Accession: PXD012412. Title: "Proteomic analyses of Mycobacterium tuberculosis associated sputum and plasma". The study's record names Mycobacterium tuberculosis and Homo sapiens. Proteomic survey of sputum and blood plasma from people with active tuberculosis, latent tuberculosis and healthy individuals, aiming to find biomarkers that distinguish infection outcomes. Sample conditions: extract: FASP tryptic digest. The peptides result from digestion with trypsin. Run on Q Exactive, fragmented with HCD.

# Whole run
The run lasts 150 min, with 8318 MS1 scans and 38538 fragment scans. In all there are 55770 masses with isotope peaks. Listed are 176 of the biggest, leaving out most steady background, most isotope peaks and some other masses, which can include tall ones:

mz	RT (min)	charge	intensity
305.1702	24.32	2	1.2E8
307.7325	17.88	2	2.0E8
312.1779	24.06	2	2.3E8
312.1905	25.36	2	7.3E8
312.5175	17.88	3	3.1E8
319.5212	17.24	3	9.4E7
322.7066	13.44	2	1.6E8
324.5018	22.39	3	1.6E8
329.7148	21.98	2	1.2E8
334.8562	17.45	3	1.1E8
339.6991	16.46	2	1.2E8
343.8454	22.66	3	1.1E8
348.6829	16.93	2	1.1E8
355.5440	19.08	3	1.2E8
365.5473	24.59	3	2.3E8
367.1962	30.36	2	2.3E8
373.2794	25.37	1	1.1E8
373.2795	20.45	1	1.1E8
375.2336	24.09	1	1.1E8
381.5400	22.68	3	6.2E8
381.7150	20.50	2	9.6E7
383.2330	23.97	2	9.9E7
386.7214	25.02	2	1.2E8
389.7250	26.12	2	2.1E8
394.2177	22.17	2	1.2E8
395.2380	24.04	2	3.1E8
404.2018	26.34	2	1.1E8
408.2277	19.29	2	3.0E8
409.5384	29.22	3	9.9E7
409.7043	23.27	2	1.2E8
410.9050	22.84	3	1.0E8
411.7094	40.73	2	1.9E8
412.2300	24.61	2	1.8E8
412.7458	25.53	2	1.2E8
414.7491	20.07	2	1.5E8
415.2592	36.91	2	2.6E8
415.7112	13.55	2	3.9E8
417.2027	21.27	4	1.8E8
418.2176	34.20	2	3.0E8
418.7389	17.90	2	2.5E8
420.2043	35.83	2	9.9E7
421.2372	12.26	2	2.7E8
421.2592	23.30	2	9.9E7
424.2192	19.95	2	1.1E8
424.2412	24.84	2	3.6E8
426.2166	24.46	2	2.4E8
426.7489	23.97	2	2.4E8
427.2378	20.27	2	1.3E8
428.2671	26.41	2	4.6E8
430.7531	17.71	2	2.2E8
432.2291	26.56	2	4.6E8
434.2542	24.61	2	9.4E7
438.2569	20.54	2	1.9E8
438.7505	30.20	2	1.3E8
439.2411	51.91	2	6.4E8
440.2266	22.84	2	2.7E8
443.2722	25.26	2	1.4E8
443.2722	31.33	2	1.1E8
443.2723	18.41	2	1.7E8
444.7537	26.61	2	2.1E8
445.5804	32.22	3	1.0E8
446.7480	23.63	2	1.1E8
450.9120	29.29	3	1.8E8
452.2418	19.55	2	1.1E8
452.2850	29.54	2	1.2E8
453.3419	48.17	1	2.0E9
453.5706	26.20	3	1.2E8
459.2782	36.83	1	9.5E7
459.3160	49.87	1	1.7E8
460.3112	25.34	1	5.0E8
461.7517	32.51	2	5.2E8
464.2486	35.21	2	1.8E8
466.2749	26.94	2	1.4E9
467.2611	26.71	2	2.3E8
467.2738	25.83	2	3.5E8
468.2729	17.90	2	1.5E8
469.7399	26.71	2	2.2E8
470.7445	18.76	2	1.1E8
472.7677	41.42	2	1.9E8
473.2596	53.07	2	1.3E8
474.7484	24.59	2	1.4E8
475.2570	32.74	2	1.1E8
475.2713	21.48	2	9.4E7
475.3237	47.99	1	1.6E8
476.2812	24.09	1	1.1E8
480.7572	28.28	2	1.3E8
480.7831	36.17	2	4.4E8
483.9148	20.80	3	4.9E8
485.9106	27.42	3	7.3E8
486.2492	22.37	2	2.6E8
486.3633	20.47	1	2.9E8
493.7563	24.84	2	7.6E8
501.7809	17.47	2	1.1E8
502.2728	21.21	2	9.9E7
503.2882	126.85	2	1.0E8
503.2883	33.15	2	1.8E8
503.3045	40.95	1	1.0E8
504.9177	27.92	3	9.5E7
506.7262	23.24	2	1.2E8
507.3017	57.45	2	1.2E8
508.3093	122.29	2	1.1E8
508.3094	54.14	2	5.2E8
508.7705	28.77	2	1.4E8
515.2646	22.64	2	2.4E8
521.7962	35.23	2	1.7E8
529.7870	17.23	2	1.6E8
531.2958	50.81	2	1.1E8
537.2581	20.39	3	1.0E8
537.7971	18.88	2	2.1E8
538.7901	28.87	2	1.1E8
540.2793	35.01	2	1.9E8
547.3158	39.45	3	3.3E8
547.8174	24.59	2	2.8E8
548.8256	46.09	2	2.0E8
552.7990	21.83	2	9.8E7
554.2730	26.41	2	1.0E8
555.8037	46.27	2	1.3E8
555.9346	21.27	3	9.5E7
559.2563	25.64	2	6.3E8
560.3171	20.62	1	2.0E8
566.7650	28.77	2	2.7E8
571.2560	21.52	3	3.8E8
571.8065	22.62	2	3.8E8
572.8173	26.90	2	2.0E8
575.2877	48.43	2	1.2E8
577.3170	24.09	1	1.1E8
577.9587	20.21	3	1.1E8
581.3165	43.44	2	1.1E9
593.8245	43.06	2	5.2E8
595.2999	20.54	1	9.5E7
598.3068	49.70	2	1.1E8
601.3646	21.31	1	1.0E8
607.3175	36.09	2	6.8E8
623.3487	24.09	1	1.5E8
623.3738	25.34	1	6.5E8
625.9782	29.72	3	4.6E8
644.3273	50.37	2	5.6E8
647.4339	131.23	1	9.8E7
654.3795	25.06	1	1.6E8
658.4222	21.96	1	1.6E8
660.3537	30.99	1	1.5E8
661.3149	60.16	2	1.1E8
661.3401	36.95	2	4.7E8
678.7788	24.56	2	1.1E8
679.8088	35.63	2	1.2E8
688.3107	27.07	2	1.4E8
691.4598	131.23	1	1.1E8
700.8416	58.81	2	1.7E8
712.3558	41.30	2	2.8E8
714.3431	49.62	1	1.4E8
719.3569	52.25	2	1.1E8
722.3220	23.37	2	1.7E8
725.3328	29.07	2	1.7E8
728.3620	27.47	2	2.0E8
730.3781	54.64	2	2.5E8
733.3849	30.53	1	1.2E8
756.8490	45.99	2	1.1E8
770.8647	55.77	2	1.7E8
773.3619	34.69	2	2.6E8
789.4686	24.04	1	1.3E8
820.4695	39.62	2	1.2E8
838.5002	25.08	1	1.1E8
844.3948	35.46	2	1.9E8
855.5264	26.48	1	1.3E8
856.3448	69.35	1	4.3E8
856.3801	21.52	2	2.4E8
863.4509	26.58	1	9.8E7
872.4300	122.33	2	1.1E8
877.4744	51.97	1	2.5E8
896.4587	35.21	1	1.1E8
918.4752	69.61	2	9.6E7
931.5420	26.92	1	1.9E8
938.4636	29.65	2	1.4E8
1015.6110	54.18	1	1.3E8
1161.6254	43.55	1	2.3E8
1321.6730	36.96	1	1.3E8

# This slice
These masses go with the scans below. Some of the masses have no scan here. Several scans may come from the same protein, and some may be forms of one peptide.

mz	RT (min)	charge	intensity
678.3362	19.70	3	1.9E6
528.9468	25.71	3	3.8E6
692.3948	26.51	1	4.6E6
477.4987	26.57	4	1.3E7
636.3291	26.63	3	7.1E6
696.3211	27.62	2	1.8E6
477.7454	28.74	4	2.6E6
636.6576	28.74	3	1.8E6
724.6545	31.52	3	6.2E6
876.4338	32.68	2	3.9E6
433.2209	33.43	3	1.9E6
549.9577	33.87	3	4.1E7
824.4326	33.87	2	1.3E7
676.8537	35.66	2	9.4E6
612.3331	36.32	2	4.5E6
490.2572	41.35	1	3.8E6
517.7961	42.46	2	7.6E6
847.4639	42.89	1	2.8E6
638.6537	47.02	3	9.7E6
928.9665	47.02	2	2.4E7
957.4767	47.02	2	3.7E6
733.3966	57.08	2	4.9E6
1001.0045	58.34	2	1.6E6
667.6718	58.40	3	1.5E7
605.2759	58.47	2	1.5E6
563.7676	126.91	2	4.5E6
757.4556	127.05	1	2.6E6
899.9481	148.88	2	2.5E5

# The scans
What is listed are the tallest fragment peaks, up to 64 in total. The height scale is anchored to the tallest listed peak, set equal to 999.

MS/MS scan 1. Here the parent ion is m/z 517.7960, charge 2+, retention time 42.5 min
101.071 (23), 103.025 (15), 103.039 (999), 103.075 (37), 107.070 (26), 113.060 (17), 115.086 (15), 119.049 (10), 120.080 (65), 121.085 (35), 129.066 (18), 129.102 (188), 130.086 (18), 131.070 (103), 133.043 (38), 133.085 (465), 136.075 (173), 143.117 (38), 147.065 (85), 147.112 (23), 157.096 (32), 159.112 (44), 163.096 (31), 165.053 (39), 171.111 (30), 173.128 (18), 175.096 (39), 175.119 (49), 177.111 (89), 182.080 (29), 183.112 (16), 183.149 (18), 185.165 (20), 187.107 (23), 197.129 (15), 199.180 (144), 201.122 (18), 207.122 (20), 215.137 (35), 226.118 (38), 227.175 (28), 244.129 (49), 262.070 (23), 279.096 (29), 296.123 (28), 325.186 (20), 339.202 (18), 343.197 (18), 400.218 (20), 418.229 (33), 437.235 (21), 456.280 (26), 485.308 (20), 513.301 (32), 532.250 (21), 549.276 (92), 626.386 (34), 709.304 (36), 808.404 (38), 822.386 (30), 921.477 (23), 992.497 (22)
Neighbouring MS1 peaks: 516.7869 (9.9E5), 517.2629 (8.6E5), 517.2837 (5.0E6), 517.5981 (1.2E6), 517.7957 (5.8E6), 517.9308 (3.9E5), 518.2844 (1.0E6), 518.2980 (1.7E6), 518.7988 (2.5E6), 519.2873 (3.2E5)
Ions assigned: {"y1 +Y": 182.080, "y2 +N": 296.123, "b2 +IL": 227.175, "b6": 626.386, "y2-NH3": 279.096, "a2": 199.180, "immonium Y": 136.075}
Candidates:
1. ILDKVGINY - 0.60

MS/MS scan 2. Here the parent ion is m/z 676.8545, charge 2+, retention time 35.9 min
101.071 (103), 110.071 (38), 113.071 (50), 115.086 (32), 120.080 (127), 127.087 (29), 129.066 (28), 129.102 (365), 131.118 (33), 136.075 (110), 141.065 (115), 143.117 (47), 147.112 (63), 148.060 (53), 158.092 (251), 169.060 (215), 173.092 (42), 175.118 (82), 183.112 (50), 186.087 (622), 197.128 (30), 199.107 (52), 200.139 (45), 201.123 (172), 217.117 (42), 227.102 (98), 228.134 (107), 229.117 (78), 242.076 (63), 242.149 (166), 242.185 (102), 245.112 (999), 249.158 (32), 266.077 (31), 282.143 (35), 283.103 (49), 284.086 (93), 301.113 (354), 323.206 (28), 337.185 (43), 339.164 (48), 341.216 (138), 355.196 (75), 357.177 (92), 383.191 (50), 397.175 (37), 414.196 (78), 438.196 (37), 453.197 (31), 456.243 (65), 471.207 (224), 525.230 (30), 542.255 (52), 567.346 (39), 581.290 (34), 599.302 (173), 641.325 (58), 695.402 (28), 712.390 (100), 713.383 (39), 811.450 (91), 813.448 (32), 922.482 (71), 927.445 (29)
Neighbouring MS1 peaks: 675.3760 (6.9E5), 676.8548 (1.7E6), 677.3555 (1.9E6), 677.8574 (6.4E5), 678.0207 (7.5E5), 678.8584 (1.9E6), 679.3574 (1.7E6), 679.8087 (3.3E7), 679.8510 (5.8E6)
Ions assigned: {"y1 +E": 148.060, "y2 +P": 245.112, "y4 +PE": 471.207, "y5 +K": 599.302, "y6 +L": 712.390, "y7 +V": 811.450, "b2 +NA": 186.087, "b3 +D": 301.113, "b4 +L": 414.196, "b5 +Q": 542.255, "b6 +V": 641.325, "y2-H2O": 227.102, "y4-H2O": 453.197, "y5-H2O": 581.290, "y8-NH3": 922.482, "b2-NH3": 169.060, "b3-H2O": 283.103, "b3-NH3": 284.086, "b4-NH3": 397.175, "b5-NH3": 525.230, "a2": 158.092, "QV-CO internal": 200.139, "DL-CO internal": 201.123, "QV internal": 228.134, "DL internal": 229.117, "LQ internal": 242.149, "LK internal": 242.185, "KPE-H2O internal": 337.185, "LQV internal": 341.216, "KPE internal": 355.196, "DLQ internal": 357.177, "DLQV internal": 456.243, "immonium Q": 101.071}
Candidates:
1. NADLQVLKPEPE - 0.99

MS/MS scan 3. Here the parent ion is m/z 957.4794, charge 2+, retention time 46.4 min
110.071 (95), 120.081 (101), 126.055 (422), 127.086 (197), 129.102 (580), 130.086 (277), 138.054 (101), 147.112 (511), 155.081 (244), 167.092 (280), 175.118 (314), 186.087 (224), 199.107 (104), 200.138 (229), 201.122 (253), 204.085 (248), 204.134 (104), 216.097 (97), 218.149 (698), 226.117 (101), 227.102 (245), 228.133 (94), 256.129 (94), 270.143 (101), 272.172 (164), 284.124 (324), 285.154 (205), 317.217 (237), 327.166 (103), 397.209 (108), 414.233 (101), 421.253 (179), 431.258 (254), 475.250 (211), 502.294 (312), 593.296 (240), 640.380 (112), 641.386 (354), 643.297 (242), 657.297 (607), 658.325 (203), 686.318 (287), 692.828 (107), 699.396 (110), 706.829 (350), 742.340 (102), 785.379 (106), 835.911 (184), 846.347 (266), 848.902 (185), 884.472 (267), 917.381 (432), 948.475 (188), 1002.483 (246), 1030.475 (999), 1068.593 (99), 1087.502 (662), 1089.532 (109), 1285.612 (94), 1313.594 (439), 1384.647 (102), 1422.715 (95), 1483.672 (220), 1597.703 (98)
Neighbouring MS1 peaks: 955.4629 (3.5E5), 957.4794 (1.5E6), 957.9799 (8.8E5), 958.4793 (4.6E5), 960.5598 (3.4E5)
Ions assigned: {"y1 +K": 147.112, "y2 +A": 218.149, "y3 +V": 317.217, "y4 +N": 431.258, "y5 +A": 502.294, "y9": 884.472, "y11 +AL": 1068.593, "y13 +H(+57.02)C(+57.02)": 1422.715, "y14^2 +F": 785.379, "y15^2 +T": 835.911, "b6": 686.318, "b7 +C(+57.02)": 846.347, "b8 +A": 917.381, "b9 +L": 1030.475, "b10 +G": 1087.502, "b12 +PE": 1313.594, "b12^2": 657.297, "b13^2 +V": 706.829, "b14 +A": 1483.672, "b14^2": 742.340, "b15 +N": 1597.703, "b16^2 +V": 848.902, "y1-H2O": 129.102, "y1-NH3": 130.086, "y2-H2O": 200.138, "y2-NH3": 201.122, "y4-NH3": 414.233, "b3-H2O": 226.117, "b4-H2O": 327.166, "a6": 658.325, "parent-H2O^2": 948.475, "GP-CO internal": 127.086, "GP internal": 155.081, "AN internal": 186.087, "PE-CO internal": 199.107, "PE internal": 227.102, "GPE internal": 284.124, "VAN internal": 285.154, "immonium H": 110.071, "immonium F": 120.081}
Candidates:
1. GSVTFH(+57.02)C(+57.02)ALGPEVANVAK - 0.90

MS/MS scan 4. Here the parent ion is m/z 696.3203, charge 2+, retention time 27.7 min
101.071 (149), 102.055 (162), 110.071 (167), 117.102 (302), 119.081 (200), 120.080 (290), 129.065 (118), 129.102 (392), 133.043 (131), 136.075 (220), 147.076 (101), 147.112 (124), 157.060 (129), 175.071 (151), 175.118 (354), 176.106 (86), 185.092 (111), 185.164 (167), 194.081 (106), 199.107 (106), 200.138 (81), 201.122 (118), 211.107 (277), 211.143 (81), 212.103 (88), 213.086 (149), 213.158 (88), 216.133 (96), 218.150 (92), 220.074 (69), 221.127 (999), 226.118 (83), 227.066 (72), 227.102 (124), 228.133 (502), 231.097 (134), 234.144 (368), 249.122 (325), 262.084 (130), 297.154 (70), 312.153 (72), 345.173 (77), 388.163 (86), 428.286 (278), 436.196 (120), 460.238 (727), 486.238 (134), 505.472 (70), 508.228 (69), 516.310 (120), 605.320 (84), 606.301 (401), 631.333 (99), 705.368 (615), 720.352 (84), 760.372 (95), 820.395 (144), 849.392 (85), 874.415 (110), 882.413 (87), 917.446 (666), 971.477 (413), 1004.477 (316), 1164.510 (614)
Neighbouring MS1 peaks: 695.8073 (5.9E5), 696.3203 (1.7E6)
Ions assigned: {"y1 +R": 175.118, "y3 +TC(+57.02)": 436.196, "y5 +GL": 606.301, "y6 +V": 705.368, "y7 +D": 820.395, "y8 +P": 917.446, "y9 +S": 1004.477, "y10 +C(+57.02)": 1164.510, "b2 +VQ": 228.133, "b3 +C(+57.02)": 388.163, "b2-NH3": 211.107, "a2": 200.138, "PDV internal": 312.153, "immonium Q": 101.071, "immonium C(cam)": 133.043}
Candidates:
1. VQC(+57.02)SPDVGLTC(+57.02)R - 0.99

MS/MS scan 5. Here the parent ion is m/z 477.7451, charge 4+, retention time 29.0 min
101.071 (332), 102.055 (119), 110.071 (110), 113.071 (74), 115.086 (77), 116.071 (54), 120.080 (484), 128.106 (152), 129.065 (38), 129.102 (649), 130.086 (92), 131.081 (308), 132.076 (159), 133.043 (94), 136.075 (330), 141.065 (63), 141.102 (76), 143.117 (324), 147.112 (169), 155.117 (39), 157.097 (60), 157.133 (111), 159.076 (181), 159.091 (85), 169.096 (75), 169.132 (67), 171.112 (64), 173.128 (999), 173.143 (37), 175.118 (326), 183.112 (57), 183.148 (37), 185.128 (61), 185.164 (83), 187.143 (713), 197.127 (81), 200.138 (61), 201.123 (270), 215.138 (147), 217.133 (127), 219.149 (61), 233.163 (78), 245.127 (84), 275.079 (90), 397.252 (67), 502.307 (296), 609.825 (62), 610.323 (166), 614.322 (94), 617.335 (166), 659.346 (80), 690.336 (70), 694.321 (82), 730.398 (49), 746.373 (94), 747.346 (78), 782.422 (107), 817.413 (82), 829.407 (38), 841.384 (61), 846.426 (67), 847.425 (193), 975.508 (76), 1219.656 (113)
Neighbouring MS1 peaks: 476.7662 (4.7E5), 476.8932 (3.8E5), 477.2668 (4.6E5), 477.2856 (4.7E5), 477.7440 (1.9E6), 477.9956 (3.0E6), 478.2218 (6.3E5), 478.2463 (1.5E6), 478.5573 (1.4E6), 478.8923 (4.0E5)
Ions assigned: {"y1 +R": 175.118, "y4 +AQK": 502.307, "y5 +N(+0.98)": 617.335, "y6 +E": 746.373, "y7 +T": 847.425, "y8 +K": 975.508, "y10^2 +PF": 610.323, "y11^2 +C(+57.02)": 690.336, "b2 +TV": 201.123, "y7-H2O": 829.407, "b2-H2O": 183.112, "a2": 173.128, "immonium Q": 101.071, "immonium E": 102.055, "immonium F": 120.080, "immonium C(cam)": 133.043}
Candidates:
1. TVTINC(+57.02)PFKTEN(+0.98)AQKR - 0.98

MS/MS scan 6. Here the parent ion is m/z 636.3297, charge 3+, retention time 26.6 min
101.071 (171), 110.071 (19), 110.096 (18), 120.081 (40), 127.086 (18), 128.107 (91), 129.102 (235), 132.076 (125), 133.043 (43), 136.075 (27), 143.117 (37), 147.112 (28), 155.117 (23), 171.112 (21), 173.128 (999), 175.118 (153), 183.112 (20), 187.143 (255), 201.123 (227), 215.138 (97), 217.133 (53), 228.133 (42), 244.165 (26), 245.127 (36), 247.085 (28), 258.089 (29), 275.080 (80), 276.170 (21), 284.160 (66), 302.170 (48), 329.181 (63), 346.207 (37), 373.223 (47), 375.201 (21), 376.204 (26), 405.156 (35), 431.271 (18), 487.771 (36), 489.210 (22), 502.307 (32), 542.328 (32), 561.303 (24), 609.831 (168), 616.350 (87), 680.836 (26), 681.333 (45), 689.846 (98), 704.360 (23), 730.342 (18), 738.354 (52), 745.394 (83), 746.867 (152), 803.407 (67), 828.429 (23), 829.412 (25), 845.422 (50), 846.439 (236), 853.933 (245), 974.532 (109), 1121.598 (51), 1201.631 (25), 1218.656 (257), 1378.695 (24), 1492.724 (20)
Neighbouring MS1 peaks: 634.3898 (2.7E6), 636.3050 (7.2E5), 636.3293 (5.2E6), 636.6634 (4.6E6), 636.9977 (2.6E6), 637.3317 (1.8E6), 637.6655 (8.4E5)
Relative to scan 5, the neutral mass is about 0.98 Da lighter. Shared peaks include that scan's b2, y1 and y4. Shifted by that mass, divided by the ion's charge: scan 5's y5 to 616.350, y6 to 745.394, y7 to 846.439, y8 to 974.532, y10^2 to 609.831.
Ions assigned: {"y1 +R": 175.118, "y3 +QK": 431.271, "y4 +A": 502.307, "y5 +N": 616.350, "y6 +E": 745.394, "y7 +T": 846.439, "y8 +K": 974.532, "y8^2": 487.771, "y9 +F": 1121.598, "y9^2": 561.303, "y10 +P": 1218.656, "y10^2": 609.831, "y11 +C(+57.02)": 1378.695, "y11^2": 689.846, "y12 +N": 1492.724, "y12^2": 746.867, "y13^2 +I": 803.407, "y14^2 +T": 853.933, "b2 +TV": 201.123, "b3 +T": 302.170, "y7-H2O": 828.429, "y7-NH3": 829.412, "y10-NH3": 1201.631, "y11-H2O^2": 680.836, "y11-NH3^2": 681.333, "y12-NH3^2": 738.354, "y14-NH3^2": 845.422, "b2-H2O": 183.112, "b3-H2O": 284.160, "b13-NH3^2": 730.342, "a2": 173.128, "TI-CO internal": 187.143, "TI internal": 215.138, "PF-CO internal": 217.133, "IN internal": 228.133, "PF internal": 245.127, "NC(+57.02)-CO internal": 247.085, "C(+57.02)P internal": 258.089, "NC(+57.02) internal": 275.080, "FK internal": 276.170, "TIN internal": 329.181, "PFK internal": 373.223, "C(+57.02)PF internal": 405.156, "TINC(+57.02) internal": 489.210, "immonium Q": 101.071, "immonium F": 120.081, "immonium C(cam)": 133.043}
Candidates:
1. TVTINC(+57.02)PFKTENAQKR - 0.99

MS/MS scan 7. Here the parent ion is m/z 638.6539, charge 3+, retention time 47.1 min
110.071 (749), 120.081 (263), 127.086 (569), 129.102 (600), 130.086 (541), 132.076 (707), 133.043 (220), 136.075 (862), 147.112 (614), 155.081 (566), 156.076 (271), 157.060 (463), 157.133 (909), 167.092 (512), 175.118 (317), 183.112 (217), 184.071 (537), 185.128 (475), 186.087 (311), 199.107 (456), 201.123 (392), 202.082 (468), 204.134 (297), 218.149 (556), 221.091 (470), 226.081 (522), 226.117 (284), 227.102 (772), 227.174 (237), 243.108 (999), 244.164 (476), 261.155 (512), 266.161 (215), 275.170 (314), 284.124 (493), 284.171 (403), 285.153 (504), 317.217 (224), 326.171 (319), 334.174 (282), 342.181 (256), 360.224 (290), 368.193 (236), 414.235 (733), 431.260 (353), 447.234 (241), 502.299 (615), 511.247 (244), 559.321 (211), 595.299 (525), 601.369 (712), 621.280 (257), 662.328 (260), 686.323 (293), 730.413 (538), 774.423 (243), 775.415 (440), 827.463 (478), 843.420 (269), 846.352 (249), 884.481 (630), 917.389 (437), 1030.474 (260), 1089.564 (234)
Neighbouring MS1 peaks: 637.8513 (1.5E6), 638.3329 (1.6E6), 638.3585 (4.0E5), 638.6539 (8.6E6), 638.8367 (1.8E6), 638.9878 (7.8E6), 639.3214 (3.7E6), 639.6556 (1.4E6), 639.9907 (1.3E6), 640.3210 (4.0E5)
The same neutral mass as scan 3, at another charge. A modification may sit on another residue here, which would move the fragments between the two sites. Shared peaks include scan 3's b8, b9, y1, y2, y3, y4, y5 and y9.
Ions assigned: {"y1 +K": 147.112, "y2 +A": 218.149, "y3 +V": 317.217, "y4 +N": 431.260, "y5 +A": 502.299, "y6 +V": 601.369, "y7 +E": 730.413, "y8 +P": 827.463, "y8^2": 414.235, "y9 +G": 884.481, "b2 +(+57.02)-GS": 202.082, "b6": 686.323, "b7 +C(+57.02)": 846.352, "b8 +A": 917.389, "b9 +L": 1030.474, "y1-H2O": 129.102, "y1-NH3": 130.086, "y2-NH3": 201.123, "b2-H2O": 184.071, "GPE internal": 284.124, "VAN internal": 285.153, "PEV internal": 326.171, "PEVAN internal": 511.247, "immonium H": 110.071, "immonium F": 120.081, "immonium C(cam)": 133.043}
Candidates:
1. (+57.02)-GSVTFHC(+57.02)ALGPEVANVAK - 0.65
2. GSVTFH(+57.02)C(+57.02)ALGPEVANVAK - 0.05
The site of the modification is ambiguous.

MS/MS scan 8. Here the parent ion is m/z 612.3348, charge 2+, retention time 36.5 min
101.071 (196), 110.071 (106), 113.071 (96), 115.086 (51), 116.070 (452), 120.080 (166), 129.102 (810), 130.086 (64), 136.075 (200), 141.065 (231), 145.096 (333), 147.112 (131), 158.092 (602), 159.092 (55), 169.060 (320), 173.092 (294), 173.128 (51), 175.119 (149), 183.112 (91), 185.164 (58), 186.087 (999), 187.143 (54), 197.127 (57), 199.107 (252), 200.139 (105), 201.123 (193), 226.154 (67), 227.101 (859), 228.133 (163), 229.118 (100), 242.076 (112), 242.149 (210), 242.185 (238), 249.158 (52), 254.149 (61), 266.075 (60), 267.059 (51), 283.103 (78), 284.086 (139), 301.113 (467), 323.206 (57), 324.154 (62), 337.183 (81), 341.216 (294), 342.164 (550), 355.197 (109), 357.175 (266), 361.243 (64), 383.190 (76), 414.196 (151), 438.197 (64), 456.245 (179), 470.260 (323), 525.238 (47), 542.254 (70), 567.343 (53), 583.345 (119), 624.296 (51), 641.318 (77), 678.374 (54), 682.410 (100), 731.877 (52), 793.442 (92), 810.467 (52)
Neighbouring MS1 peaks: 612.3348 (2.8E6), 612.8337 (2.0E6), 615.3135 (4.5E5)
Relative to scan 2, the neutral mass is about 129.04 Da lighter. Recurring here: scan 2's b2, b3, b4, b5 and b6. Moved by the same mass: that scan's y2 to 116.070 (y1 here), y4 to 342.164 (y3 here), y5 to 470.260 (y4 here), y6 to 583.345 (y5 here), y7 to 682.410 (y6 here).
Ions assigned: {"y1 +P": 116.070, "y3 +PE": 342.164, "y4 +K": 470.260, "y5 +L": 583.345, "y6 +V": 682.410, "y7 +Q": 810.467, "b2 +NA": 186.087, "b3 +D": 301.113, "b4 +L": 414.196, "b5 +Q": 542.254, "b6 +V": 641.318, "y2-H2O": 227.101, "y3-H2O": 324.154, "y7-NH3": 793.442, "b2-NH3": 169.060, "b3-H2O": 283.103, "b3-NH3": 284.086, "b6-NH3": 624.296, "a2": 158.092, "QV-CO internal": 200.139, "DL-CO internal": 201.123, "KP internal": 226.154, "QV internal": 228.133, "DL internal": 229.118, "LQ internal": 242.149, "LK internal": 242.185, "KPE-H2O internal": 337.183, "LQV internal": 341.216, "KPE internal": 355.197, "DLQ internal": 357.175, "DLQV internal": 456.245, "immonium Q": 101.071}
Candidates:
1. NADLQVLKPEP - 0.99

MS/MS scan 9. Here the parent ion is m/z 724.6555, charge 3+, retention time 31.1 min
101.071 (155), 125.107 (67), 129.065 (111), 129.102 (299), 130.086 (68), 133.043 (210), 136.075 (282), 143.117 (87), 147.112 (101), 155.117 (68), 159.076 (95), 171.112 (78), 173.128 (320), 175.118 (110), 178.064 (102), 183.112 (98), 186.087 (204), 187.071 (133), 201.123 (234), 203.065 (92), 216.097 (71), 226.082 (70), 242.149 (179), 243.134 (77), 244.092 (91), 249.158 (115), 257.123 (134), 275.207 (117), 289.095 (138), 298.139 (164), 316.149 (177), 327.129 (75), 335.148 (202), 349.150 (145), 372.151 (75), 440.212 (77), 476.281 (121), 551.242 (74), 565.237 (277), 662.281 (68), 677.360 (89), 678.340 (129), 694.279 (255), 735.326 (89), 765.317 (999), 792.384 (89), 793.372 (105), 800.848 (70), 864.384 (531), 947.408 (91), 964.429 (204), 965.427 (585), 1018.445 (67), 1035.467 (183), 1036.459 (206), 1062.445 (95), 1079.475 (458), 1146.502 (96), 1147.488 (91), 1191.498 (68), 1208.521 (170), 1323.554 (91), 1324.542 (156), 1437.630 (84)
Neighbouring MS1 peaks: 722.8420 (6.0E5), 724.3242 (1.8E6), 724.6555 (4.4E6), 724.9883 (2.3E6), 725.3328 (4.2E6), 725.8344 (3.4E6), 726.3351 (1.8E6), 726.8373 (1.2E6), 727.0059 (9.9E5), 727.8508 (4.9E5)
Ions assigned: {"y1 +K": 147.112, "y2 +K": 275.207, "y4 +SN": 476.281, "y6 +SN(+0.98)": 678.340, "y7 +D": 793.372, "y10 +AGD": 1036.459, "y12 +C(+57.02)Q": 1324.542, "y13 +L": 1437.630, "y14^2 +Y": 800.848, "b2 +LS": 201.123, "b3 +D": 316.149, "b7": 735.326, "y1-H2O": 129.102, "y1-NH3": 130.086, "y9-H2O": 947.408, "y10-H2O": 1018.445, "y11-H2O": 1146.502, "y11-NH3": 1147.488, "b2-H2O": 183.112, "b3-H2O": 298.139, "a2": 173.128, "DAG internal": 244.092, "AGQ internal": 257.123, "GQY internal": 349.150, "DAGQ internal": 372.151, "immonium Q": 101.071, "immonium C(cam)": 133.043, "immonium Y": 136.075}
Candidates:
1. LSDAGQYLC(+57.02)QAGDDSN(+0.98)SNKK - 0.65
2. LSDAGQYLC(+57.02)QAGDDSNSNKK with an M+1 precursor - 0.15
3. LSDAGQYLC(+57.02)Q(+0.98)AGDDSNSNKK - 0.10

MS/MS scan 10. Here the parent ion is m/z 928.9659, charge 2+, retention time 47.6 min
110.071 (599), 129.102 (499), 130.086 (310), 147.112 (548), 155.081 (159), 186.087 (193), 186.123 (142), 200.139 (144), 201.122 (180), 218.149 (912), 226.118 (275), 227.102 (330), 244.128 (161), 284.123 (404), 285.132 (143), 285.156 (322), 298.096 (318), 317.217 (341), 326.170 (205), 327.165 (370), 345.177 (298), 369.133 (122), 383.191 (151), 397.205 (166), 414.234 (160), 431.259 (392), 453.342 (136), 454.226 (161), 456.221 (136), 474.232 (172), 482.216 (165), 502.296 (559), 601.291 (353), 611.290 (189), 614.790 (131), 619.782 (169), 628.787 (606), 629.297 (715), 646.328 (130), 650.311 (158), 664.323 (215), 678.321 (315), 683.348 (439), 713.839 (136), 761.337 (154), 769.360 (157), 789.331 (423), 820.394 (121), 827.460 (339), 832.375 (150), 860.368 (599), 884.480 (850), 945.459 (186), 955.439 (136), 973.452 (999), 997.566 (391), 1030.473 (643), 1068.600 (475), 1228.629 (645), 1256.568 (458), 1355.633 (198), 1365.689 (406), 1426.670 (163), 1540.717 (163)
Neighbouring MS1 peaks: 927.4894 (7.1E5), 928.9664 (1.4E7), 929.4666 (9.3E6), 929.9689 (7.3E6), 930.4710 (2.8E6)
Against scan 3, the neutral mass is about 57.03 Da lighter. Shared peaks include scan 3's y1, y2, y3, y4, y5, y9 and y11. Moved by the same mass: scan 3's b6 to 629.297, b7 to 789.331, b8 to 860.368, b9 to 973.452, b10 to 1030.473.
Ions assigned: {"y1 +K": 147.112, "y2 +A": 218.149, "y3 +V": 317.217, "y4 +N": 431.259, "y5 +A": 502.296, "y8 +PEV": 827.460, "y9 +G": 884.480, "y10 +L": 997.566, "y11 +A": 1068.600, "y12 +C(+57.02)": 1228.629, "y13 +H": 1365.689, "y13^2": 683.348, "b3 +GSV": 244.128, "b4 +T": 345.177, "b6 +FH": 629.297, "b7 +C(+57.02)": 789.331, "b8 +A": 860.368, "b9 +L": 973.452, "b10 +G": 1030.473, "b12 +PE": 1256.568, "b12^2": 628.787, "b13 +V": 1355.633, "b13^2": 678.321, "b14 +A": 1426.670, "b14^2": 713.839, "b15 +N": 1540.717, "b16^2 +V": 820.394, "y1-H2O": 129.102, "y1-NH3": 130.086, "y2-H2O": 200.139, "y2-NH3": 201.122, "y4-NH3": 414.234, "b3-H2O": 226.118, "b4-H2O": 327.165, "b5-H2O": 474.232, "b6-H2O": 611.290, "b9-H2O": 955.439, "b12-H2O^2": 619.782, "a7": 761.337, "a8": 832.375, "a9": 945.459, "GP internal": 155.081, "AN internal": 186.087, "PE internal": 227.102, "GPE internal": 284.123, "FH internal": 285.132, "VAN internal": 285.156, "HC(+57.02) internal": 298.096, "PEV internal": 326.170, "HC(+57.02)A internal": 369.133, "GPEV internal": 383.191, "LGPE internal": 397.205, "HC(+57.02)AL internal": 482.216, "immonium H": 110.071}
Candidates:
1. GSVTFHC(+57.02)ALGPEVANVAK - 0.99

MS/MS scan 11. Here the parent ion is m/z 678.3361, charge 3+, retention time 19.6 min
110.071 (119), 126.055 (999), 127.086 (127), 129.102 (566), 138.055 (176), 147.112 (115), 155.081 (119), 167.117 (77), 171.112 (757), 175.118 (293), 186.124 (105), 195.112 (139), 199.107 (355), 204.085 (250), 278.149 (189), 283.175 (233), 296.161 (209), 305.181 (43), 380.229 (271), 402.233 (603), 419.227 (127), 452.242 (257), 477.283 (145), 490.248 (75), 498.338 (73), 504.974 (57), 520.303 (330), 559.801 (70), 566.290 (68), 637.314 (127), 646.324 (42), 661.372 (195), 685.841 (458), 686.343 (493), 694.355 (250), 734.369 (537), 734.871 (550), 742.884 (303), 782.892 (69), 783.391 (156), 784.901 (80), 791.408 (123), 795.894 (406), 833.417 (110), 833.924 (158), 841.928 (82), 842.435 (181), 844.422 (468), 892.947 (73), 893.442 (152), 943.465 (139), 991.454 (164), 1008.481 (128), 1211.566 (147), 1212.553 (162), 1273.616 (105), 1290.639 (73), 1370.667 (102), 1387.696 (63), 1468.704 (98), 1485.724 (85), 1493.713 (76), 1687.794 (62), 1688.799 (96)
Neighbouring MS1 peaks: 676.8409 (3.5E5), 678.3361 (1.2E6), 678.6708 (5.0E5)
Ions assigned: {"y1 +R": 175.118, "y10": 1273.616, "y10^2": 637.314, "y11 +P": 1370.667, "y11^2": 685.841, "y13^2 +GY": 795.894, "y14 +P": 1687.794, "y14^2": 844.422, "y11^2 iso1": 686.343, "y14 iso1": 1688.799}
Candidates:
1. C(+57.02)ALPGYPGVYTNLC(+57.02)KYR with an M+1 precursor - 0.25

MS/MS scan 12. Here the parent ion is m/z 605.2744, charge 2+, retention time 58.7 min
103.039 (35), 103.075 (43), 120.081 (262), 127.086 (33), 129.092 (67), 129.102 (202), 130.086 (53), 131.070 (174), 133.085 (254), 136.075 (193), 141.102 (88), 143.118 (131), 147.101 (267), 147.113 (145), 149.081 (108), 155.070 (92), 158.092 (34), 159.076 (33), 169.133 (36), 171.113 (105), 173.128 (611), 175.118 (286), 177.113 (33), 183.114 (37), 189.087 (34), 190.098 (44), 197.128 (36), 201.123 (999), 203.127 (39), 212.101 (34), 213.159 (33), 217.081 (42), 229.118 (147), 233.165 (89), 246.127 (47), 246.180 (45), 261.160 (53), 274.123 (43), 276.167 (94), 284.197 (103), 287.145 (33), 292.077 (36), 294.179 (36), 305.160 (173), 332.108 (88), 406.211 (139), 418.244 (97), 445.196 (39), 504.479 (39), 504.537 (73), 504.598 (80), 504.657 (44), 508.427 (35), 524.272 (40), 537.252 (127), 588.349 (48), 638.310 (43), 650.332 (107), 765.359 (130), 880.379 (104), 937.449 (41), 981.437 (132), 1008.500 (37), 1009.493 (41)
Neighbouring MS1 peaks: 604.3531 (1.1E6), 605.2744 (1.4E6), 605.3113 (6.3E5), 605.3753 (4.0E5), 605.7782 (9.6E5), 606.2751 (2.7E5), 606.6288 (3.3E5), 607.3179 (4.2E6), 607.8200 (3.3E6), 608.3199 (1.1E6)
Ions assigned: {"y1 +K": 147.113, "y2 +V": 246.180, "y3 +C(+57.02)": 406.211, "y4 +M": 537.252, "y5 +I": 650.332, "y6 +D": 765.359, "y7 +D": 880.379, "y8 +T": 981.437, "b2 +DL": 229.118, "b4 +TD": 445.196, "y1-H2O": 129.102, "y1-NH3": 130.086, "a2": 201.123, "TDD internal": 332.108}
Candidates:
1. DLTDDIMC(+57.02)VK - 0.99

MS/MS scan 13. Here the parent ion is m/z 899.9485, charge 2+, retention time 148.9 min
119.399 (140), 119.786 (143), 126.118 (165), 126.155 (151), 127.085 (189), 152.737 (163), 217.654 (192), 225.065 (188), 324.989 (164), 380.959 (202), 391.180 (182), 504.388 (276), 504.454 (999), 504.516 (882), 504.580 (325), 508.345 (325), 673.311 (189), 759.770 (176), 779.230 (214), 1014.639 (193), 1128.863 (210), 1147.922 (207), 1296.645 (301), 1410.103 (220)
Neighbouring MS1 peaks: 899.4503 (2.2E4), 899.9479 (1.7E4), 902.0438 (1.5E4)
Ions assigned: none made
Candidates: no reliable match

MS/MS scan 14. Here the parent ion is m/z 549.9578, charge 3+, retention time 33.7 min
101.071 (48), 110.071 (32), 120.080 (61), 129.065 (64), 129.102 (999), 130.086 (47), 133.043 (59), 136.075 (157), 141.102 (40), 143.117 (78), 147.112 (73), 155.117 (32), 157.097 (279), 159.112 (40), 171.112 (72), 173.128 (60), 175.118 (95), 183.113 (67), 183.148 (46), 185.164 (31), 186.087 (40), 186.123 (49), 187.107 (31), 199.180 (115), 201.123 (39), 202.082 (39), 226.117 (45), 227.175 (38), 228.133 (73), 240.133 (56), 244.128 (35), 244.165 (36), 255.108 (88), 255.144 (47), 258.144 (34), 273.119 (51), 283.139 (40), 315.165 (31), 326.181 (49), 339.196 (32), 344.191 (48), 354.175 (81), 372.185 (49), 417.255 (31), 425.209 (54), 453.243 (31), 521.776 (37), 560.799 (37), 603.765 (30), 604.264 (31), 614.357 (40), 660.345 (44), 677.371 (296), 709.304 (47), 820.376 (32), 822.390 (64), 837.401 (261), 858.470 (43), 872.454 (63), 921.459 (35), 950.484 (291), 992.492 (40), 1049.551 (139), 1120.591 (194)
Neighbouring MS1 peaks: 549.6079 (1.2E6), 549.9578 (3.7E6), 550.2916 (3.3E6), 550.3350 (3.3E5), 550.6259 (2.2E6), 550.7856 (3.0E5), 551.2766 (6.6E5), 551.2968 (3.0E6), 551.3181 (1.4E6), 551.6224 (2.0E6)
Ions assigned: {"y1 +K": 147.112, "y3 +NR": 417.255, "y5 +PY": 677.371, "y6 +C(+57.02)": 837.401, "y7 +L": 950.484, "y8 +V": 1049.551, "y9 +A": 1120.591, "y9^2": 560.799, "b2 +GV": 157.097, "b3 +A": 228.133, "y1-NH3": 130.086, "y5-NH3": 660.345, "y6-NH3": 820.376, "a2": 129.102, "AG-CO internal": 101.071, "AG internal": 129.065, "VA-CO internal": 143.117, "SV-CO internal": 159.112, "VA internal": 171.112, "AGG internal": 186.087, "SV internal": 187.107, "GGS internal": 202.082, "GSV-H2O internal": 226.117, "SVA-H2O internal": 240.133, "GSV internal": 244.128, "SVA internal": 258.144, "AGGS internal": 273.119, "GSVA internal": 315.165, "immonium C(cam)": 133.043, "immonium Y": 136.075}
Candidates:
1. GVAGGSVAVLC(+57.02)PYNRK - 0.98

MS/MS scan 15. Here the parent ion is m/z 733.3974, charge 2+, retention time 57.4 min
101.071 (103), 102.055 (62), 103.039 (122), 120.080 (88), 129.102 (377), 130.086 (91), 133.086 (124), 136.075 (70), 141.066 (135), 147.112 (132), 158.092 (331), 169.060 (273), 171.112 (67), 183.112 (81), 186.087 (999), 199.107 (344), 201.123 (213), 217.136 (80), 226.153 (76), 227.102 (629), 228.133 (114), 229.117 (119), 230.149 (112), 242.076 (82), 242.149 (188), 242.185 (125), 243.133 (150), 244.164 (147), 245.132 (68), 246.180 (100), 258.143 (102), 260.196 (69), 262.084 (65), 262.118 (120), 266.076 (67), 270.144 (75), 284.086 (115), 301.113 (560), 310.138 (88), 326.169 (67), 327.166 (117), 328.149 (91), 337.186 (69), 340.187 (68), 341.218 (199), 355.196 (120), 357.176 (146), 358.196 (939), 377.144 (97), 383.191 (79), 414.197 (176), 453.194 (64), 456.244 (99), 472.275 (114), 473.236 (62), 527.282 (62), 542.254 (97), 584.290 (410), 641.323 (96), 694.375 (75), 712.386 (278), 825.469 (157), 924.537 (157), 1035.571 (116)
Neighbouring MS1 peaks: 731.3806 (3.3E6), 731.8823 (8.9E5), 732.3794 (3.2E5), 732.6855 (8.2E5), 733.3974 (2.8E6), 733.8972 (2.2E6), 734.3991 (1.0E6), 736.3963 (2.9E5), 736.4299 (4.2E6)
Compared with scan 2, this peptide measures about 113.09 Da heavier. Shared peaks include scan 2's b2, b3, b4, b5 and b6. Moved by the same mass: scan 2's y2 to 358.196 (y3 here), y4 to 584.290 (y5 here), y5 to 712.386 (y6 here), y6 to 825.469 (y7 here), y7 to 924.537 (y8 here).
Ions assigned: {"y3 +PEL": 358.196, "y5 +PE": 584.290, "y6 +K": 712.386, "y7 +L": 825.469, "y8 +V": 924.537, "b2 +NA": 186.087, "b3 +D": 301.113, "b4 +L": 414.197, "b5 +Q": 542.254, "b6 +V": 641.323, "y2-H2O": 243.133, "y3-H2O": 340.187, "y6-H2O": 694.375, "y9-NH3": 1035.571, "b2-NH3": 169.060, "b3-NH3": 284.086, "a2": 158.092, "PE-CO internal": 199.107, "DL-CO internal": 201.123, "KP internal": 226.153, "PE internal": 227.102, "QV internal": 228.133, "DL internal": 229.117, "LQ internal": 242.149, "LK internal": 242.185, "KPE-H2O internal": 337.186, "LQV internal": 341.218, "KPE internal": 355.196, "DLQ internal": 357.176, "PEPE internal": 453.194, "DLQV internal": 456.244, "immonium Q": 101.071, "immonium E": 102.055}
Candidates:
1. NADLQVLKPEPEL - 0.99

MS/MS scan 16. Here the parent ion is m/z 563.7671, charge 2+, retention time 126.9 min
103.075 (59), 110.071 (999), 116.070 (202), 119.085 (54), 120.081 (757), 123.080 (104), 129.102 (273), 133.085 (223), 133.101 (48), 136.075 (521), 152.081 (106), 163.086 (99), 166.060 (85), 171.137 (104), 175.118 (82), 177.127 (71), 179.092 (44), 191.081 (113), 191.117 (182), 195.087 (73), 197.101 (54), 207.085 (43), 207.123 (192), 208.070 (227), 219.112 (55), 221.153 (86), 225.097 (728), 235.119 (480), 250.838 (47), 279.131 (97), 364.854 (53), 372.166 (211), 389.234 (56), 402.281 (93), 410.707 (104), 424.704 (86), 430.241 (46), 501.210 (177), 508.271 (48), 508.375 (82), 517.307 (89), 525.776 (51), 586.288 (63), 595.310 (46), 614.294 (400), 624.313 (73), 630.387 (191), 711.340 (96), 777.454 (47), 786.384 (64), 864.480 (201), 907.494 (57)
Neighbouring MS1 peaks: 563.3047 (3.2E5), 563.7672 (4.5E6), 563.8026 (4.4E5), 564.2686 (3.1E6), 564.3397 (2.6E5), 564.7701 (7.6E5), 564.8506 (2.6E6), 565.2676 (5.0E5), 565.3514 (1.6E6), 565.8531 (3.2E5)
Ions assigned: {"y1 +P": 116.070, "y2 +Y": 279.131, "b2 +SH": 225.097, "b3 +F": 372.166, "b4 +E": 501.210, "b5 +L": 614.294, "b6 +P": 711.340, "b7^2 +H": 424.704, "b2-H2O": 207.085, "a2": 197.101, "PH-CO internal": 207.123, "PH internal": 235.119, "immonium H": 110.071, "immonium F": 120.081, "immonium Y": 136.075}
Candidates:
1. SHFELPHYP - 0.99

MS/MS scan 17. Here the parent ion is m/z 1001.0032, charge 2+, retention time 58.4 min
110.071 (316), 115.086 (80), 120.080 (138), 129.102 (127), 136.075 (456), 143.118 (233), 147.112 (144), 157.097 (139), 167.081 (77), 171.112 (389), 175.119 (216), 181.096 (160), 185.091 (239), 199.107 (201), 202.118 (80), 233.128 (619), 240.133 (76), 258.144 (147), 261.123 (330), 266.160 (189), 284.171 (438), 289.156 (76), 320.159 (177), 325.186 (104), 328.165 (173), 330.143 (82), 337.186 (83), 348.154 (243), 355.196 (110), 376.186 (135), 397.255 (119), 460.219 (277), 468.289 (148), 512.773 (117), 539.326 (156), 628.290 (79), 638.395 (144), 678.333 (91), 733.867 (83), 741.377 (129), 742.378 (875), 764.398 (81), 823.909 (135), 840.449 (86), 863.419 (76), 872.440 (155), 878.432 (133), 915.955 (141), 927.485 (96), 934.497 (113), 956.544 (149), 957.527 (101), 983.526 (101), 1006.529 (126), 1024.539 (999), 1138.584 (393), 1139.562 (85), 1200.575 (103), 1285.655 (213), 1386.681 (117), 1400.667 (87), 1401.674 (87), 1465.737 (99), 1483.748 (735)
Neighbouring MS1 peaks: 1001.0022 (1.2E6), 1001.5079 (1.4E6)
Ions assigned: {"y1 +K": 147.112, "y2 +H": 284.171, "y3 +L": 397.255, "y4 +A": 468.289, "y5 +A": 539.326, "y6 +V": 638.395, "y8 +SD": 840.449, "y9 +S": 927.485, "y10 +P": 1024.539, "y10^2": 512.773, "y11 +N": 1138.584, "y12 +F": 1285.655, "y14 +PT": 1483.748, "y14^2": 742.378, "y15^2 +Y": 823.909, "y16^2 +P": 872.440, "y17^2 +S": 915.955, "b2 +AV": 171.112, "b3 +S": 258.144, "b4 +P": 355.196, "b8": 863.419, "y1-H2O": 129.102, "y2-H2O": 266.160, "y10-H2O": 1006.529, "y14-H2O": 1465.737, "y14-NH3^2": 733.867, "b3-H2O": 240.133, "b4-H2O": 337.186, "a2": 143.118, "SP-CO internal": 157.097, "SP-H2O internal": 167.081, "PT-H2O internal": 181.096, "SP internal": 185.091, "PT internal": 199.107, "PY-CO internal": 233.128, "PY internal": 261.123, "SPY-H2O internal": 330.143, "SPY internal": 348.154, "PTFN internal": 460.219, "immonium H": 110.071, "immonium F": 120.080, "immonium Y": 136.075}
Candidates:
1. AVSPYPTFNPSSDVAALHK - 0.99

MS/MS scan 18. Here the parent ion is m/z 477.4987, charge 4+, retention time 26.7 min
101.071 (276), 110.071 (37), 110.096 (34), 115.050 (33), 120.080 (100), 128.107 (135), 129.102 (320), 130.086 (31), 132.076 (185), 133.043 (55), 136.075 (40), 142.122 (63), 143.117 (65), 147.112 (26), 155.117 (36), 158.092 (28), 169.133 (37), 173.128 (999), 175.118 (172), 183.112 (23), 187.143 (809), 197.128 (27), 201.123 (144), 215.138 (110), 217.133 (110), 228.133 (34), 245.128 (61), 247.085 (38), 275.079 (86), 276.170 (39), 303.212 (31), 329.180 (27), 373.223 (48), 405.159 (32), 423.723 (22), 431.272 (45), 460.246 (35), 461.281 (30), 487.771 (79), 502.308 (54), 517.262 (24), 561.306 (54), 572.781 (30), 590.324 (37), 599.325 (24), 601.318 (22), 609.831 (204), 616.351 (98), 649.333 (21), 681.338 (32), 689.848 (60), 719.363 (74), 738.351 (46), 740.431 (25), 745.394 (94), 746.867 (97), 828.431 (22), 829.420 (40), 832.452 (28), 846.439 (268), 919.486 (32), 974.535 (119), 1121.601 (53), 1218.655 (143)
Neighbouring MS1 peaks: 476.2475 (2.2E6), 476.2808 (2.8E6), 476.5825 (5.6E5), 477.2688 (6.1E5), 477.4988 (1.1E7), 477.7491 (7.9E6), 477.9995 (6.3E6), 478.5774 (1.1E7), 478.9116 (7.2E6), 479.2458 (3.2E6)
The same neutral mass as scan 6, in a different charge state and at about the same time. Shared peaks include that scan's y8, y8^2, y9, y9^2, y10, y10^2, y11^2 and y12^2.
Ions assigned: {"y1 +R": 175.118, "y2 +K": 303.212, "y3 +Q": 431.272, "y4 +A": 502.308, "y5 +N": 616.351, "y6 +E": 745.394, "y7 +T": 846.439, "y7^2": 423.723, "y8 +K": 974.535, "y8^2": 487.771, "y9 +F": 1121.601, "y9^2": 561.306, "y10 +P": 1218.655, "y10^2": 609.831, "y11^2 +C(+57.02)": 689.848, "y12^2 +N": 746.867, "b2 +TV": 201.123, "y1-NH3": 158.092, "y5-NH3": 599.325, "y7-H2O": 828.431, "y7-NH3": 829.420, "y10-NH3^2": 601.318, "y11-NH3^2": 681.338, "y12-NH3^2": 738.351, "b2-H2O": 183.112, "a2": 173.128, "TI-CO internal": 187.143, "TI-H2O internal": 197.128, "TI internal": 215.138, "PF-CO internal": 217.133, "IN internal": 228.133, "PF internal": 245.128, "NC(+57.02)-CO internal": 247.085, "NC(+57.02) internal": 275.079, "FK internal": 276.170, "TIN internal": 329.180, "PFK internal": 373.223, "C(+57.02)PF internal": 405.159, "immonium Q": 101.071, "immonium F": 120.080, "immonium C(cam)": 133.043}
Candidates:
1. TVTINC(+57.02)PFKTENAQKR - 0.99

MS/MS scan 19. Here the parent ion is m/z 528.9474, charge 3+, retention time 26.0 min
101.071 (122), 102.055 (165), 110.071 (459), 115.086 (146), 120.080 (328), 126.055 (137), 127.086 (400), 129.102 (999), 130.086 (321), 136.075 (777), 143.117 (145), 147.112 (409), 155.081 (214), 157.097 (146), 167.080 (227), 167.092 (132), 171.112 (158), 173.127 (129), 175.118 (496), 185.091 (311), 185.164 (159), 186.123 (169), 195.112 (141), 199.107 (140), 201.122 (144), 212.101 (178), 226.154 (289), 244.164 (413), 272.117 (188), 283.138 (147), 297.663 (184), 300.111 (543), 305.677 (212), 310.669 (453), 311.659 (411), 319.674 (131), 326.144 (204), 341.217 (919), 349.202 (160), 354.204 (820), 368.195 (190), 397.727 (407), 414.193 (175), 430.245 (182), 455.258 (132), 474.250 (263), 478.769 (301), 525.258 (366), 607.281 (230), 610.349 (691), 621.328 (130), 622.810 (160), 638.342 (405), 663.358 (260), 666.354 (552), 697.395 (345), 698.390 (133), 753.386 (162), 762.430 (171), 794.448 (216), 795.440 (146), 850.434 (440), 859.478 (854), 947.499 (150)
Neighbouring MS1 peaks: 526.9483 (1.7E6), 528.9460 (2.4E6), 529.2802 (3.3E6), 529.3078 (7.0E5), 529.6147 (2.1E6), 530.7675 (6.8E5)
Ions assigned: {"y1 +K": 147.112, "y2 +P": 244.164, "y3 +P": 341.217, "y3^2": 171.112, "y4 +N": 455.258, "y6 +PN": 666.354, "y7 +S": 753.386, "y8 +P": 850.434, "y9^2 +P": 474.250, "b2 +C(+39.99)R": 300.111, "b4 +PK": 525.258, "b5 +L": 638.342, "b5^2": 319.674, "b11^2": 622.810, "y1-H2O": 129.102, "y1-NH3": 130.086, "y2-H2O": 226.154, "y7-H2O^2": 368.195, "b5-H2O^2": 310.669, "a2": 272.117, "a5": 610.349, "PNN internal": 326.144, "PPSPNN internal": 607.281}
Candidates:
1. C(+39.99)RPKLPPSPNNPPK - 0.75

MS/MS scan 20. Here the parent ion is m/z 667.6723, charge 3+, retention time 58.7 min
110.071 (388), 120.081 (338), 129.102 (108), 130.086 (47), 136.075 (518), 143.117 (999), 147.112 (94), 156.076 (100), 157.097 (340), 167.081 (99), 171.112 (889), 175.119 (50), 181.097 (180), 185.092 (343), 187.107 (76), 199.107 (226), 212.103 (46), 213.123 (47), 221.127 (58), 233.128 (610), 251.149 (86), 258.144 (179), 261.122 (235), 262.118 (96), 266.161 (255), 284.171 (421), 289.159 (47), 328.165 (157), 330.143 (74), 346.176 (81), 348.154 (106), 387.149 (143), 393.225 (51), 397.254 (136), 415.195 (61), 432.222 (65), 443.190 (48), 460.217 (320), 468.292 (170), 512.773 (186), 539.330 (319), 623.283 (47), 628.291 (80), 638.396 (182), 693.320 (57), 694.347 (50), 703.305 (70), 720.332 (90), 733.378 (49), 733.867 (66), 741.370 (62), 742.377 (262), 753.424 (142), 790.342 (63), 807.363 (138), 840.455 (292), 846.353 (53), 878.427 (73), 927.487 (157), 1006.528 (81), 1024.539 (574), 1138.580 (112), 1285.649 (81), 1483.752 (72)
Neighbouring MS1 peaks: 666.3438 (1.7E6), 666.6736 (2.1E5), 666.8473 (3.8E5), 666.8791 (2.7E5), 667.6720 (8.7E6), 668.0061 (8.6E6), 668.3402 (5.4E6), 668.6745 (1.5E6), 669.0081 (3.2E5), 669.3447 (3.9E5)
The same neutral mass as scan 17, in a different charge state and at about the same time. Shared peaks include scan 17's y8, y9, y10, y10^2, y11, y12, y14 and y14^2.
Ions assigned: {"y1 +K": 147.112, "y2 +H": 284.171, "y3 +L": 397.254, "y4 +A": 468.292, "y5 +A": 539.330, "y6 +V": 638.396, "y7 +D": 753.424, "y8 +S": 840.455, "y9 +S": 927.487, "y10 +P": 1024.539, "y10^2": 512.773, "y11 +N": 1138.580, "y12 +F": 1285.649, "y14 +PT": 1483.752, "y14^2": 742.377, "b2 +AV": 171.112, "b3 +S": 258.144, "y1-H2O": 129.102, "y1-NH3": 130.086, "y2-H2O": 266.161, "y10-H2O": 1006.528, "y14-H2O^2": 733.378, "y14-NH3^2": 733.867, "a2": 143.117, "SP-CO internal": 157.097, "SP-H2O internal": 167.081, "PT-H2O internal": 181.097, "SP internal": 185.092, "VS internal": 187.107, "PT internal": 199.107, "NP internal": 212.103, "PY-CO internal": 233.128, "LH internal": 251.149, "PY internal": 261.122, "FN internal": 262.118, "PTF-H2O internal": 328.165, "SPY-H2O internal": 330.143, "PTF internal": 346.176, "SPY internal": 348.154, "PSSD internal": 387.149, "AALH internal": 393.225, "PTFN internal": 460.217, "PYPTFN internal": 720.332, "immonium H": 110.071, "immonium F": 120.081, "immonium Y": 136.075}
Candidates:
1. AVSPYPTFNPSSDVAALHK - 0.99

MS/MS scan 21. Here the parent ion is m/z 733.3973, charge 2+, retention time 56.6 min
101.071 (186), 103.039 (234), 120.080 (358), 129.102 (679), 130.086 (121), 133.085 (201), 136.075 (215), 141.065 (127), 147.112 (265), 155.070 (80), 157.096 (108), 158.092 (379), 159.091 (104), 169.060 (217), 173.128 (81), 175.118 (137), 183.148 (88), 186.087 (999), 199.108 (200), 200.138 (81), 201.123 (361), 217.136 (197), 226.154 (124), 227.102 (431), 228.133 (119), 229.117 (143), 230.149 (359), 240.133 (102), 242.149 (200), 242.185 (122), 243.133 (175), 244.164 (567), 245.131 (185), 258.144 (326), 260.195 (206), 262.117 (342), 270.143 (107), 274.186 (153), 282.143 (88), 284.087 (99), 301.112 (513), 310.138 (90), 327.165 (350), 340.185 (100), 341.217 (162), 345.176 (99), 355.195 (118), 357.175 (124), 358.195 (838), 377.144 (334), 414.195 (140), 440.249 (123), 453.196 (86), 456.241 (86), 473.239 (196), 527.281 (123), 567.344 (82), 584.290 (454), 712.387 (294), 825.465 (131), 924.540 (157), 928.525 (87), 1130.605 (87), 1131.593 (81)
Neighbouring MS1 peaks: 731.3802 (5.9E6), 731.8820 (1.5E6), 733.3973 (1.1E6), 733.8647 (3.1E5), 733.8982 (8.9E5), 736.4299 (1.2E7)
The same precursor as scan 15. Shared peaks include scan 15's b2, b3, b4, y3, y5, y6, y7 and y8.
Ions assigned: {"y3 +PEL": 358.195, "y5 +PE": 584.290, "y6 +K": 712.387, "y7 +L": 825.465, "y8 +V": 924.540, "b2 +NA": 186.087, "b3 +D": 301.112, "b4 +L": 414.195, "y2-H2O": 243.133, "y3-H2O": 340.185, "b2-NH3": 169.060, "b3-NH3": 284.087, "a2": 158.092, "LQV internal": 341.217, "KPE internal": 355.195, "DLQ internal": 357.175, "PEPE internal": 453.196, "DLQV internal": 456.241, "immonium Q": 101.071}
Candidates:
1. NADLQVLKPEPEL - 0.99

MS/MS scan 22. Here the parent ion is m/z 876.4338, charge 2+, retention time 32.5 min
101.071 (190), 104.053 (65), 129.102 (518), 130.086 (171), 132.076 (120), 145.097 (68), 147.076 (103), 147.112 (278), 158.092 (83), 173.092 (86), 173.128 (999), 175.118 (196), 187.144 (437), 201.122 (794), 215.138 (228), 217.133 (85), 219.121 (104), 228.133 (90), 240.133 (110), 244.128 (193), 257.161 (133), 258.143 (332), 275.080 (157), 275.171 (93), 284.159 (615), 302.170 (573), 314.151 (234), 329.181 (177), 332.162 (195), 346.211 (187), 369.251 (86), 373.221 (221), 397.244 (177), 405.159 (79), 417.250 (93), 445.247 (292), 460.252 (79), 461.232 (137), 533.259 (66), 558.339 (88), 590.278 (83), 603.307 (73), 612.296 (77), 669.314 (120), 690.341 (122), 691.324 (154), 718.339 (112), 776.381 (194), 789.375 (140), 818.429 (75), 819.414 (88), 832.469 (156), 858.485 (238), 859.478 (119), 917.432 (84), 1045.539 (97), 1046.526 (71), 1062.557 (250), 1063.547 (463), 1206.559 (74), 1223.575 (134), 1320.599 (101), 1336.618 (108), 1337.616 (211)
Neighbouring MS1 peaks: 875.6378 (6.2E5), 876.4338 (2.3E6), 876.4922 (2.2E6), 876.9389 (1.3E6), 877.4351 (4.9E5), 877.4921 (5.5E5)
Relative to scan 5, the neutral mass is about 156.10 Da lighter. Recurring here: that scan's b2. Moved by the same mass: scan 5's y4 to 346.211 (y3 here), y5 to 461.232 (y4 here), y6 to 590.278 (y5 here), y7 to 691.324 (y6 here), y8 to 819.414 (y7 here).
Ions assigned: {"y1 +K": 147.112, "y2 +Q": 275.171, "y3 +A": 346.211, "y4 +N(+0.98)": 461.232, "y5 +E": 590.278, "y6 +T": 691.324, "y7 +K": 819.414, "y9 +PF": 1063.547, "y10 +C(+57.02)": 1223.575, "y10^2": 612.296, "y11 +N": 1337.616, "y11^2": 669.314, "y13^2 +TI": 776.381, "b2 +TV": 201.122, "b3 +T": 302.170, "y1-H2O": 129.102, "y1-NH3": 130.086, "y2-H2O": 257.161, "y2-NH3": 258.143, "y3-NH3": 329.181, "y9-H2O": 1045.539, "y9-NH3": 1046.526, "y10-NH3": 1206.559, "y11-NH3": 1320.599, "b3-H2O": 284.159, "b4-H2O": 397.244, "a2": 173.128, "TI-CO internal": 187.144, "TI internal": 215.138, "IN internal": 228.133, "NC(+57.02) internal": 275.080, "PFK internal": 373.221, "C(+57.02)PF internal": 405.159, "PFKTEN(+0.98) internal": 718.339, "immonium Q": 101.071}
Candidates:
1. TVTINC(+57.02)PFKTEN(+0.98)AQK - 0.95

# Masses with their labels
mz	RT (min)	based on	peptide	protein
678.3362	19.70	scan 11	C(+57.02)ALPGYPGVYTNLC(+57.02)KYR with an M+1 precursor (only a guess)	KLK14, if the peptide is right
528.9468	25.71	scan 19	C(+39.99)RPKLPPSPNNPPK (uncertain)	MUC7, if the peptide is right
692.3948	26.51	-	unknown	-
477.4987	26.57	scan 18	TVTINC(+57.02)PFKTENAQKR	PIGR
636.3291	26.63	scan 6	TVTINC(+57.02)PFKTENAQKR	PIGR
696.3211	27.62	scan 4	VQC(+57.02)SPDVGLTC(+57.02)R	MUC5AC
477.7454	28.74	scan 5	TVTINC(+57.02)PFKTEN(+0.98)AQKR	PIGR
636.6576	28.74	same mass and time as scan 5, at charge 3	TVTINC(+57.02)PFKTEN(+0.98)AQKR	PIGR
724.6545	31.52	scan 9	LSDAGQYLC(+57.02)QAGDDSN(+0.98)SNKK (modification uncertain)	PIGR
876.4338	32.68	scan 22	TVTINC(+57.02)PFKTEN(+0.98)AQK	PIGR
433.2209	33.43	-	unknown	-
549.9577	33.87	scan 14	GVAGGSVAVLC(+57.02)PYNRK	PIGR
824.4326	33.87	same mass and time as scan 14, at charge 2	GVAGGSVAVLC(+57.02)PYNRK	PIGR
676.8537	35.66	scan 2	NADLQVLKPEPE	PIGR
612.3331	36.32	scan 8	NADLQVLKPEP	PIGR
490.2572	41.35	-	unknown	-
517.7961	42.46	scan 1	ILDKVGINY (uncertain)	LALBA of Bos taurus, a contaminant, if the peptide is right
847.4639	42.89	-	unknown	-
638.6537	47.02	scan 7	(+57.02)-GSVTFHC(+57.02)ALGPEVANVAK (uncertain)	PIGR, if the peptide is right
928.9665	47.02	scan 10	GSVTFHC(+57.02)ALGPEVANVAK	PIGR
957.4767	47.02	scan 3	GSVTFH(+57.02)C(+57.02)ALGPEVANVAK	PIGR
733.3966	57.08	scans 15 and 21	NADLQVLKPEPEL	PIGR
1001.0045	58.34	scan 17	AVSPYPTFNPSSDVAALHK	ANXA1
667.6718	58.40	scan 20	AVSPYPTFNPSSDVAALHK	ANXA1
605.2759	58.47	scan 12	DLTDDIMC(+57.02)VK	LALBA of Bos taurus, a contaminant
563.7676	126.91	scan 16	SHFELPHYP	MUC7
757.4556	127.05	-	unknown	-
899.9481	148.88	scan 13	unknown	-

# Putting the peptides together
- Scans 2, 3, 5, 6, 8, 9, 10, 14, 15, 18, 21 and 22: 8 peptides of Polymeric immunoglobulin receptor (PIGR, P01833). These scans cover residues 147-162, 212-244, 251-268 and 361-376 of its 764 residues. Scan 7 may belong here too.